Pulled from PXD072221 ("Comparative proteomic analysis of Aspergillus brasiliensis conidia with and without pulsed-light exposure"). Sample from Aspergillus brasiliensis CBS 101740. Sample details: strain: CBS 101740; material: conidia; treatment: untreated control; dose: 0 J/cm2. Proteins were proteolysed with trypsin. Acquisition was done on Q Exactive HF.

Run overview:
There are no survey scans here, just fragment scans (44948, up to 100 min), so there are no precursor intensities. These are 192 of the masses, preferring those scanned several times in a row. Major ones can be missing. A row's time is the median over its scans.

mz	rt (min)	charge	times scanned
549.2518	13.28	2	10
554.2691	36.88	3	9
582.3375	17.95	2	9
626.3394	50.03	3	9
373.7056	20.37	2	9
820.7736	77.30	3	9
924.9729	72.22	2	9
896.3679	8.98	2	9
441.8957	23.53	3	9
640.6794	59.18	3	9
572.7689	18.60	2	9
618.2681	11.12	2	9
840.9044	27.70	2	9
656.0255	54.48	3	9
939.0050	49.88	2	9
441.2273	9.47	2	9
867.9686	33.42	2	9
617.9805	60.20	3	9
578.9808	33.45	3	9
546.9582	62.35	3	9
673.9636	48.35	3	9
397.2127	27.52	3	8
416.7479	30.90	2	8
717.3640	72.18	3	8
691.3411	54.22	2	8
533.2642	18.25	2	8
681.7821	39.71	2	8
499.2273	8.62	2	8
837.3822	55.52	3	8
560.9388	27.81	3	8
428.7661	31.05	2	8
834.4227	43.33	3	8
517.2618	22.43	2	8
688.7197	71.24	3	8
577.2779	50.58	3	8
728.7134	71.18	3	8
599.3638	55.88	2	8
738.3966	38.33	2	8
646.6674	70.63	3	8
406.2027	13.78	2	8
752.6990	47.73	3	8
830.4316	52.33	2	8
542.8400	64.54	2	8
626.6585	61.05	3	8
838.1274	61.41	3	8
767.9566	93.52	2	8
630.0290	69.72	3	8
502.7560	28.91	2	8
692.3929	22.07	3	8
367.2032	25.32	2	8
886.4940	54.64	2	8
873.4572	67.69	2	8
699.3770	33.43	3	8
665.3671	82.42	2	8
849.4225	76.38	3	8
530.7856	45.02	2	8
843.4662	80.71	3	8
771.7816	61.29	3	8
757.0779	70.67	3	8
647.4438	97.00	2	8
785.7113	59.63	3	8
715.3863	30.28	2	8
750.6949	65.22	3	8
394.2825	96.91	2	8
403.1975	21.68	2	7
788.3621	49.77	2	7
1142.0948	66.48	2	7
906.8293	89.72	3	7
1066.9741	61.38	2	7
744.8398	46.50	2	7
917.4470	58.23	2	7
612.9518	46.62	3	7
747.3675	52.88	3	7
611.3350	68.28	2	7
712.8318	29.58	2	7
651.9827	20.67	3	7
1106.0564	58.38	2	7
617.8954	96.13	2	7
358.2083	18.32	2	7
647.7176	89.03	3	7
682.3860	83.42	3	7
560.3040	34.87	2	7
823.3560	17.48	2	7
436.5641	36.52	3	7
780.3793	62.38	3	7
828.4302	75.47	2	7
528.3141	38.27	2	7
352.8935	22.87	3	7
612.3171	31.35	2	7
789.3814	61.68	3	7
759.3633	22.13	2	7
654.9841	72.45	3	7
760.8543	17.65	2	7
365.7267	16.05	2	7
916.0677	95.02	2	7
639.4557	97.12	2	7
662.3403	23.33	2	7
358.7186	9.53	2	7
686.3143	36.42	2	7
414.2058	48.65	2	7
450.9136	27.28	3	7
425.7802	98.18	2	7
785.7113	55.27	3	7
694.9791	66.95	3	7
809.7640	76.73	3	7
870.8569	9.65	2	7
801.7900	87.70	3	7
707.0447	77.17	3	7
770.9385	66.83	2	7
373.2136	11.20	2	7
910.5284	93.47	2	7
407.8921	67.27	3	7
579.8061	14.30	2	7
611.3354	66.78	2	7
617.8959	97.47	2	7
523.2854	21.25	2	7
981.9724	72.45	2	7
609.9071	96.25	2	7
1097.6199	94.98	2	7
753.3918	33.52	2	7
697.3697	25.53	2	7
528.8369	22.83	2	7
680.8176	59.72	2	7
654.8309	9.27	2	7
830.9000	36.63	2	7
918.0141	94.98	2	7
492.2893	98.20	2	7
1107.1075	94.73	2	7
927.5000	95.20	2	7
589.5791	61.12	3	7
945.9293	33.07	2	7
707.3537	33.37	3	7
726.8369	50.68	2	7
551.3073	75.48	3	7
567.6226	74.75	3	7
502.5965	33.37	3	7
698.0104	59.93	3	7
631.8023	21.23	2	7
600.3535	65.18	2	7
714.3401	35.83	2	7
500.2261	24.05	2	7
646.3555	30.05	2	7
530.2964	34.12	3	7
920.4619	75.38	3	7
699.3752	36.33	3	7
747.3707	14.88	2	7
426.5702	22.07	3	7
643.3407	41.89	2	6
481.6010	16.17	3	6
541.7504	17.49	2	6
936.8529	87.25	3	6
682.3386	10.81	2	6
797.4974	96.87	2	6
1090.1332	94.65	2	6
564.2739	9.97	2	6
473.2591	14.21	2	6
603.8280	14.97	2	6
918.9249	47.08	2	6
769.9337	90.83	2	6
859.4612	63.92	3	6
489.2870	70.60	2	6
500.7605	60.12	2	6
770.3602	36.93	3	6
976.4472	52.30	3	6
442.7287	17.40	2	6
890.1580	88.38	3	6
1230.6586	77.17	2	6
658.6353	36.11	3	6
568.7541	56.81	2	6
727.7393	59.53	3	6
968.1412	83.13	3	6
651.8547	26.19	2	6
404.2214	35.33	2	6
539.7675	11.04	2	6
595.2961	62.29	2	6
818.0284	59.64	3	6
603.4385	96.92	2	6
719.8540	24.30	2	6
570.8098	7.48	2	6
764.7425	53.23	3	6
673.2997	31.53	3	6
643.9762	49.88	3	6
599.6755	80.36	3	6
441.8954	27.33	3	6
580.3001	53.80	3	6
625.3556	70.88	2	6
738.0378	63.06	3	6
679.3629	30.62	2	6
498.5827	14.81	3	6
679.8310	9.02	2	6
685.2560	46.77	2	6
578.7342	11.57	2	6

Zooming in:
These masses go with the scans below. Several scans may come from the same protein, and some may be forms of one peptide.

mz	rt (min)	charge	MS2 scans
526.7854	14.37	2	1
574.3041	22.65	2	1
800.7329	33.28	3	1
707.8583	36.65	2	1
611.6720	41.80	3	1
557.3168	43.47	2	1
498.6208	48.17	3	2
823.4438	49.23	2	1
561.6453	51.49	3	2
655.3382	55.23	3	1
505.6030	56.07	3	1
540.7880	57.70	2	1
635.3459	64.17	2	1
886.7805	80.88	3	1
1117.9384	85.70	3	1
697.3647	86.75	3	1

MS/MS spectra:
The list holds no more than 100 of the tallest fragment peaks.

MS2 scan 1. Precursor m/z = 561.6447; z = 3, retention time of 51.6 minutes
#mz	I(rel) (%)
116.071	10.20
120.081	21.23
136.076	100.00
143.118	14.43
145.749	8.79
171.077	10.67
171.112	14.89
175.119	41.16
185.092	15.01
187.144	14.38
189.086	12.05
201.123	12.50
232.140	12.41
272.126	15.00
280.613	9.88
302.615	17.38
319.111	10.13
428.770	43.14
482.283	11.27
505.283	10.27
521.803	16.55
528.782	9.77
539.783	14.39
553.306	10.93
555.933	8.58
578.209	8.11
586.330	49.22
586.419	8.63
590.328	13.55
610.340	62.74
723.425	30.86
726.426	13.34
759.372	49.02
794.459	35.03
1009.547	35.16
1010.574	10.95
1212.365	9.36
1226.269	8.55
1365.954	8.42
Best candidate: STTTLGLSQALGAHLGR (near certain, 99%)
Protein: C-1-tetrahydrofolate synthase, cytoplasmic (ASPBRDRAFT_116680, A0A1L9UVK4)
Identified fragments: 175.119 y1, 232.140 y2, 482.283 y4, 610.340 y6, 723.425 y7, 794.459 y8, 1009.547 y10, 505.283 y10++, 590.328 y12++, 189.086 b2, 553.306 y11-NH3++, 171.077 b2-H2O, 272.126 b3-H2O

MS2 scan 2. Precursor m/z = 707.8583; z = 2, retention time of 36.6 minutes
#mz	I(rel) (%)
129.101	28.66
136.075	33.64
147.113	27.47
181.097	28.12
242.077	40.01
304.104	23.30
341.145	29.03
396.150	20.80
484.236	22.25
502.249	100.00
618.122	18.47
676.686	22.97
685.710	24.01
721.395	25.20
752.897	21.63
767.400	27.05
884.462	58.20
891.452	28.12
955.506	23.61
Best candidate: DGSVTAPATIPEEK (very likely, 90%)
Protein: Phosphatidate cytidylyltransferase (ASPBRDRAFT_195615, A0A1L9UMY5)
Identified fragments: 147.113 y1, 502.249 y4, 884.462 y8, 955.506 y9, 129.101 y1-H2O, 484.236 y4-H2O, 242.077 b3-H2O, 341.145 b4-H2O

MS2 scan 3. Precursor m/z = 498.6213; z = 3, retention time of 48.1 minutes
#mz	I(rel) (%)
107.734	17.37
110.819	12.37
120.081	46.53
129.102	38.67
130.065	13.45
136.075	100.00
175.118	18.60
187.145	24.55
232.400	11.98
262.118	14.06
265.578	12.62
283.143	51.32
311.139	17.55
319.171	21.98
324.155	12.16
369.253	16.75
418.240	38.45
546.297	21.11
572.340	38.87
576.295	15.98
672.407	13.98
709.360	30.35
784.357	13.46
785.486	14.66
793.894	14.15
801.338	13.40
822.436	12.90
Best candidate: FKPSLVIYQVGSR (near certain, 99%)
Protein: C-1-tetrahydrofolate synthase, cytoplasmic (ASPBRDRAFT_116680, A0A1L9UVK4)
Identified fragments: 175.118 y1, 319.171 y3, 418.240 y4, 546.297 y5, 709.360 y6, 822.436 y7, 672.407 b6, 785.486 b7, 120.081 imm(F), 136.075 imm(Y)

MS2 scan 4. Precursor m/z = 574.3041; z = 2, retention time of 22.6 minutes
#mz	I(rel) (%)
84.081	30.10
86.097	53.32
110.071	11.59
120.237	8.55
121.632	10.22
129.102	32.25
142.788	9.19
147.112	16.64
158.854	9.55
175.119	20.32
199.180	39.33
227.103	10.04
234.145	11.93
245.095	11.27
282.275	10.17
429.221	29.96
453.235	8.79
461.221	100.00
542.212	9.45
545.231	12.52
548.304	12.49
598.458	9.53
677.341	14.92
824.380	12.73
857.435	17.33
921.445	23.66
Best candidate: ILPM(ox)EGVSASK (near certain, 99%)
Protein: leucine--tRNA ligase (ASPBRDRAFT_120956, A0A1L9UNT7)
Identified fragments: 147.112 y1, 234.145 y2, 548.304 y6, 677.341 y7, 824.380 y8, 921.445 y9, 461.221 y9++, 129.102 y1-H2O, 857.435 y9-CH4SO, 429.221 y9-CH4SO++, 199.180 a2, 245.095 int PM(ox), 84.081 imm(K-NH3), 86.097 imm(L/I)

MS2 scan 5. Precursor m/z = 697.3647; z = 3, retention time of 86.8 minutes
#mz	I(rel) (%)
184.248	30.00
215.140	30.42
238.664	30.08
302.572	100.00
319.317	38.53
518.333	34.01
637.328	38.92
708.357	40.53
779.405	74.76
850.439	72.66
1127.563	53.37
Best candidate: FPEVPEVSLELAAALDYAR (very likely, 90%)
Protein: leucine--tRNA ligase (ASPBRDRAFT_120956, A0A1L9UNT7)
Identified fragments: 637.328 y5, 708.357 y6, 779.405 y7, 850.439 y8, 1127.563 b10

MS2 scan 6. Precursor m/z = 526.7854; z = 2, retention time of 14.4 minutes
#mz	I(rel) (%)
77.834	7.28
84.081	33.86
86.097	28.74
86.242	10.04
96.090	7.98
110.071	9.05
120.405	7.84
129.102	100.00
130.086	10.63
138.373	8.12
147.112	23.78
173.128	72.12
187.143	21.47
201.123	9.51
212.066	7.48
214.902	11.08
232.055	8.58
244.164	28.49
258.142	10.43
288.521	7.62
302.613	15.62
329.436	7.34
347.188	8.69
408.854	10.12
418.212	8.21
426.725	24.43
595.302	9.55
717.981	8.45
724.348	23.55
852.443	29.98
Best candidate: SLKETFAEK (near certain, 99%)
Protein: Citrate synthase (ASPBRDRAFT_45597, A0A1L9UC89)
Identified fragments: 147.112 y1, 347.188 y3, 595.302 y5, 724.348 y6, 852.443 y7, 426.725 y7++, 201.123 b2, 129.102 y1-H2O, 130.086 y1-NH3, 258.142 y2-H2O, 418.212 y7-NH3++, 173.128 a2, 84.081 imm(K-NH3), 86.097 imm(L/I)

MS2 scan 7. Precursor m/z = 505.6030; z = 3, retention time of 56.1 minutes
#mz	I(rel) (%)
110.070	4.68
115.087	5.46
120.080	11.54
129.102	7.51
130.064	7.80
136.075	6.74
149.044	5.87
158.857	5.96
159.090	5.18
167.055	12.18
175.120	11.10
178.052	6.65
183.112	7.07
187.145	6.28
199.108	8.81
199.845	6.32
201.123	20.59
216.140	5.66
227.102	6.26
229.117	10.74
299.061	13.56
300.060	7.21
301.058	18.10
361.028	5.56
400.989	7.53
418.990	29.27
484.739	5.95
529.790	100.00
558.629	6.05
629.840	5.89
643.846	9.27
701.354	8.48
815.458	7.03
Best candidate: LDIDPETITWRR (very likely, 90%)
Protein: C-1-tetrahydrofolate synthase, cytoplasmic (ASPBRDRAFT_116680, A0A1L9UVK4)
Identified fragments: 175.120 y1, 529.790 y8++, 643.846 y10++, 701.354 y11++, 229.117 b2, 815.458 y6-NH3, 201.123 a2, 199.108 int PE-CO, 227.102 int PE, 159.090 imm(W)

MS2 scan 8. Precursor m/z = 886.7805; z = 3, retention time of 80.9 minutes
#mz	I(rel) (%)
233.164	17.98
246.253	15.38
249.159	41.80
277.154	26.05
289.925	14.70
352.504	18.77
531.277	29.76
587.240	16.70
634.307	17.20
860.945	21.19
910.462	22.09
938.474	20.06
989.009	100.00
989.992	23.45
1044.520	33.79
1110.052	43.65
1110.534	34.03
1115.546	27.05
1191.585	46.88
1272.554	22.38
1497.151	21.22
Best candidate: YLYNQGTVSETILDC(cam)INTELRR (toss-up, 60%); or something else (toss-up, 40%)
Protein: Phosphatidate cytidylyltransferase (ASPBRDRAFT_195615, A0A1L9UMY5), if the peptide is right
Identified fragments: 531.277 y8++, 989.009 y17++, 1110.052 y19++, 1191.585 y20++, 277.154 b2, 1044.520 y8-NH3, 249.159 a2

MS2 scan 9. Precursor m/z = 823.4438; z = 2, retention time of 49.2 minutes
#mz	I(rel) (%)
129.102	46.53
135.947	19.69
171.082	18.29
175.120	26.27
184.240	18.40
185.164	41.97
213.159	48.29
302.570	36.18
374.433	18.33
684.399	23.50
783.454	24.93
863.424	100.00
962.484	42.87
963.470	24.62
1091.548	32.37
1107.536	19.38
Best candidate: LVVDKEVPETVFDR (very likely, 90%)
Protein: leucine--tRNA ligase (ASPBRDRAFT_120956, A0A1L9UNT7)
Identified fragments: 175.120 y1, 863.424 y7, 962.484 y8, 1091.548 y9, 213.159 b2, 684.399 b6, 783.454 b7, 185.164 a2

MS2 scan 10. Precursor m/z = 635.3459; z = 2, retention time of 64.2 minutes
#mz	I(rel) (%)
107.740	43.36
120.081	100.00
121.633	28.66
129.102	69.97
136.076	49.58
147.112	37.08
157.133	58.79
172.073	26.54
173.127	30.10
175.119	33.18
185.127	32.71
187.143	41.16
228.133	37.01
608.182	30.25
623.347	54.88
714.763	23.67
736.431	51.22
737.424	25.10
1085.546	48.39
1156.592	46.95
Best candidate: IADSFIYVVSR (very likely, 90%)
Protein: Tryptophan synthase (ASPBRDRAFT_117296, A0A1L9UXV4)
Identified fragments: 175.119 y1, 623.347 y5, 736.431 y6, 1085.546 y9, 1156.592 y10, 185.127 b2, 157.133 a2, 120.081 imm(F), 136.076 imm(Y)

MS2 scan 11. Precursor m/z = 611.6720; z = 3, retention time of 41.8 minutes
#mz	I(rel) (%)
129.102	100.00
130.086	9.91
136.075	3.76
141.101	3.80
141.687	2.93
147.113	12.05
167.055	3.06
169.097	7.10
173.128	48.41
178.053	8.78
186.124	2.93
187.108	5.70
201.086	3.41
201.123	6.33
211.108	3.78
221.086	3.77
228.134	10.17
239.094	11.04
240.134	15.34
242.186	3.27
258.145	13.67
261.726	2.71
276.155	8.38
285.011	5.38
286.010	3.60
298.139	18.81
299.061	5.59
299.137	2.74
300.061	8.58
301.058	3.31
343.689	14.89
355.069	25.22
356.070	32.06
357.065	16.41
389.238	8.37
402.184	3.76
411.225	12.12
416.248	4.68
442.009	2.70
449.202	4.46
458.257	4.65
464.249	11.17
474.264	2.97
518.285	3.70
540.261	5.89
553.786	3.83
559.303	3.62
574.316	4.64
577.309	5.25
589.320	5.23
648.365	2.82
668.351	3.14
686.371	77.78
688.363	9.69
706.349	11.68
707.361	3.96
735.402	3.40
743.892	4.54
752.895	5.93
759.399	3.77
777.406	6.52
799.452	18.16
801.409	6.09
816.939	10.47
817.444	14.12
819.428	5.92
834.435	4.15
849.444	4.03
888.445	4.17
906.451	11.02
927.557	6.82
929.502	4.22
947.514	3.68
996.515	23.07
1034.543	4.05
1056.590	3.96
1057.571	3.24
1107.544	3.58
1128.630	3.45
Compared with scan 6, the neutral mass is about 780.44 Da heavier. The peaks in common include that scan's b2 and y1. Moved by the same mass, divided by the ion's charge: scan 6's y7++ to 816.939 (y14++ here).
Best candidate: SLKETFAEKLPAEIEK (near certain, 99%)
Protein: Citrate synthase (ASPBRDRAFT_45597, A0A1L9UC89)
Identified fragments: 147.113 y1, 276.155 y2, 389.238 y3, 518.285 y4, 589.320 y5, 686.371 y6, 343.689 y6++, 799.452 y7, 927.557 y8, 1056.590 y9, 752.895 y13++, 816.939 y14++, 201.123 b2, 458.257 b4, 559.303 b5, 777.406 b7, 906.451 b8, 1034.543 b9, 574.316 b10++, 129.102 y1-H2O, 130.086 y1-NH3, 258.145 y2-H2O, 668.351 y6-H2O, 743.892 y13-H2O++, 688.363 b6-H2O, 759.399 b7-H2O, 888.445 b8-H2O, 173.128 a2, 141.101 int PA-CO, 169.097 int PA, 201.086 int AE, 242.186 int LK, 298.139 int PAE, 411.225 int LPAE, 449.202 int ETFA, 540.261 int PAEIE, 817.444 y14++ M+1

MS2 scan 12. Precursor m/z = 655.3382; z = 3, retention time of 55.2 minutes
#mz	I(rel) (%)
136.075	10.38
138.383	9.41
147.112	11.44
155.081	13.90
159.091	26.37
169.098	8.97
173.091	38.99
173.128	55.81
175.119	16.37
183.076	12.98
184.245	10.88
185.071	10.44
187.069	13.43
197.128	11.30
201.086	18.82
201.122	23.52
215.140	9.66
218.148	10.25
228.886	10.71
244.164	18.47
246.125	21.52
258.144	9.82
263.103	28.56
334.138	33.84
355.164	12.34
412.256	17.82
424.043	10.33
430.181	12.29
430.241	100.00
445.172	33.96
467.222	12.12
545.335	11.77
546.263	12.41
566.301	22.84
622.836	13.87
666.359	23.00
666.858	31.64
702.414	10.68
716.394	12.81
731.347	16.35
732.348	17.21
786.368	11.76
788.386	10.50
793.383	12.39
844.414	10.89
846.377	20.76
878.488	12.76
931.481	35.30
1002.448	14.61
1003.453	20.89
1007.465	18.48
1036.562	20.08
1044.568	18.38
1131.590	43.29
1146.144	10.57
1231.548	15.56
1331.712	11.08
Best candidate: EAFDAVSISINDKELNAK (near certain, 99%)
Protein: leucine--tRNA ligase (ASPBRDRAFT_120956, A0A1L9UNT7)
Identified fragments: 147.112 y1, 218.148 y2, 702.414 y6, 931.481 y8, 1044.568 y9, 1131.590 y10, 566.301 y10++, 622.836 y11++, 1331.712 y12, 666.359 y12++, 201.086 b2, 201.122 y2-NH3, 183.076 b2-H2O, 445.172 b4-H2O, 173.091 a2, 258.144 int AVS, 334.138 int AFD, 666.858 y12++ M+1

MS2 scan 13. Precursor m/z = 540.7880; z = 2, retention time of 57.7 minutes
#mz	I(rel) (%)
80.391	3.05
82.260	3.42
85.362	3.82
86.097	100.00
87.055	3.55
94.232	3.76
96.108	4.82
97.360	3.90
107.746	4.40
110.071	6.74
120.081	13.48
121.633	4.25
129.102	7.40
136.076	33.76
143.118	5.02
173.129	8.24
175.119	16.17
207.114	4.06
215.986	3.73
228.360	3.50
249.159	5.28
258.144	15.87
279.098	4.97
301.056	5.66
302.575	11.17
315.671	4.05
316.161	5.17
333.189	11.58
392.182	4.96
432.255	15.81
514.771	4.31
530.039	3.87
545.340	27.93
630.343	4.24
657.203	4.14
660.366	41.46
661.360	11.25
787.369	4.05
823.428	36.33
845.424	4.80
Best candidate: SGLYDLVSAR (near certain, 99%)
Protein: leucine--tRNA ligase (ASPBRDRAFT_120956, A0A1L9UNT7)
Identified fragments: 175.119 y1, 333.189 y3, 432.255 y4, 545.340 y5, 660.366 y6, 823.428 y7, 258.144 b3, 316.161 y3-NH3, 279.098 int YD, 392.182 int LYD, 86.097 imm(L/I), 136.076 imm(Y)

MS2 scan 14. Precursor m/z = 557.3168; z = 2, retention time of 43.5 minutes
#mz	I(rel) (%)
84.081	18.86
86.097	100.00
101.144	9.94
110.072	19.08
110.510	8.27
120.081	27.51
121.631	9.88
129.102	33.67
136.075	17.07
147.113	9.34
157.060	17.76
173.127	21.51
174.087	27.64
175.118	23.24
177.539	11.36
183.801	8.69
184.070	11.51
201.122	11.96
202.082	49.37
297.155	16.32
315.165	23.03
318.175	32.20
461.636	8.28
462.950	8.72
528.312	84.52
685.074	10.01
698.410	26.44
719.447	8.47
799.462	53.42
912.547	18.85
Best candidate: NSLESPVLVR (likely, 65%); or something else (long shot, 35%)
Protein: Glycosyltransferase 2-like domain-containing protein (ASPBRDRAFT_32389, A0A1L9UD29), if the peptide is right
Identified fragments: 175.118 y1, 799.462 y7, 912.547 y8, 202.082 b2, 315.165 b3, 184.070 b2-H2O, 297.155 b3-H2O, 174.087 a2, 173.127 int SL-CO, 201.122 int SL, 86.097 imm(L/I)

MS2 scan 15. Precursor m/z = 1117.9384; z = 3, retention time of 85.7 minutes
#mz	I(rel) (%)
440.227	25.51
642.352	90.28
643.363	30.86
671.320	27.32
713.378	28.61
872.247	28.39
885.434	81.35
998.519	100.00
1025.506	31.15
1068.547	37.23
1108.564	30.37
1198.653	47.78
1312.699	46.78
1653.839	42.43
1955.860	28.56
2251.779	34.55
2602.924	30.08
Best candidate: EHFLSVQNISEGVVIGSQIITVLGDAPAGQAAK isolated at M+3 (toss-up, 60%); or something else (toss-up, 40%)
Protein: Tryptophan synthase (ASPBRDRAFT_117296, A0A1L9UXV4), if the peptide is right
Identified fragments: 642.352 y7, 885.434 y10, 998.519 y11, 1068.547 b9, 671.320 b12++

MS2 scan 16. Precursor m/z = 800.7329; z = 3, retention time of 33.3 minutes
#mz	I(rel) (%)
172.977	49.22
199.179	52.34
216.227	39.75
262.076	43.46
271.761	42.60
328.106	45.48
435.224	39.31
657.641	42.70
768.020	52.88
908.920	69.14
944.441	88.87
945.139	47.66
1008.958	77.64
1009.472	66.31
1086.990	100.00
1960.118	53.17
Best candidate: LLGVEAGGDGVDTDRHSATLSGGSK isolated at M+1 (toss-up, 60%); or something else (toss-up, 40%)
Protein: Tryptophan synthase (ASPBRDRAFT_117296, A0A1L9UXV4), if the peptide is right
Identified fragments: 435.224 y5, 908.920 y19++, 944.441 y20++, 1008.958 y21++, 1086.990 y23++, 199.179 a2

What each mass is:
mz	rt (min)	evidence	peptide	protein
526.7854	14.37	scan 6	SLKETFAEK	Citrate synthase (A0A1L9UC89)
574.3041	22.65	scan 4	ILPM(ox)EGVSASK	leucine--tRNA ligase (A0A1L9UNT7)
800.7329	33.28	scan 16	LLGVEAGGDGVDTDRHSATLSGGSK isolated at M+1 (uncertain)	Tryptophan synthase (A0A1L9UXV4), if the peptide is right
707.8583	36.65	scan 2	DGSVTAPATIPEEK	Phosphatidate cytidylyltransferase (A0A1L9UMY5)
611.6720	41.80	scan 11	SLKETFAEKLPAEIEK	Citrate synthase (A0A1L9UC89)
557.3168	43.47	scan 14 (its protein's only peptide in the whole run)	NSLESPVLVR (uncertain)	Glycosyltransferase 2-like domain-containing protein (A0A1L9UD29), if the peptide is right (rests on one peptide)
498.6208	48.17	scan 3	FKPSLVIYQVGSR	C-1-tetrahydrofolate synthase, cytoplasmic (A0A1L9UVK4)
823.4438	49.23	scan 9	LVVDKEVPETVFDR	leucine--tRNA ligase (A0A1L9UNT7)
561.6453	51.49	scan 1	STTTLGLSQALGAHLGR	C-1-tetrahydrofolate synthase, cytoplasmic (A0A1L9UVK4)
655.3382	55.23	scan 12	EAFDAVSISINDKELNAK	leucine--tRNA ligase (A0A1L9UNT7)
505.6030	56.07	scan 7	LDIDPETITWRR	C-1-tetrahydrofolate synthase, cytoplasmic (A0A1L9UVK4)
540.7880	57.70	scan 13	SGLYDLVSAR	leucine--tRNA ligase (A0A1L9UNT7)
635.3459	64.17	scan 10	IADSFIYVVSR	Tryptophan synthase (A0A1L9UXV4)
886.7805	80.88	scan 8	YLYNQGTVSETILDC(cam)INTELRR (uncertain)	Phosphatidate cytidylyltransferase (A0A1L9UMY5), if the peptide is right
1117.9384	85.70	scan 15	EHFLSVQNISEGVVIGSQIITVLGDAPAGQAAK isolated at M+3 (uncertain)	Tryptophan synthase (A0A1L9UXV4), if the peptide is right
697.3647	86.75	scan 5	FPEVPEVSLELAAALDYAR	leucine--tRNA ligase (A0A1L9UNT7)

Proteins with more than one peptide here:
- Scans 1, 3 and 7: 3 peptides of C-1-tetrahydrofolate synthase, cytoplasmic (ASPBRDRAFT_116680, A0A1L9UVK4). These scans cover residues 33-45, 382-398 and 516-527 of its 939 residues.
- Scans 4, 5, 9, 12 and 13: 5 peptides of leucine--tRNA ligase (ASPBRDRAFT_120956, A0A1L9UNT7). These scans cover residues 421-431, 869-878, 935-953, 1007-1024 and 1045-1058 of its 1126 residues.
- Scans 6 and 11: 2 peptides of Citrate synthase (ASPBRDRAFT_45597, A0A1L9UC89). These scans cover residues 41-56 of its 474 residues.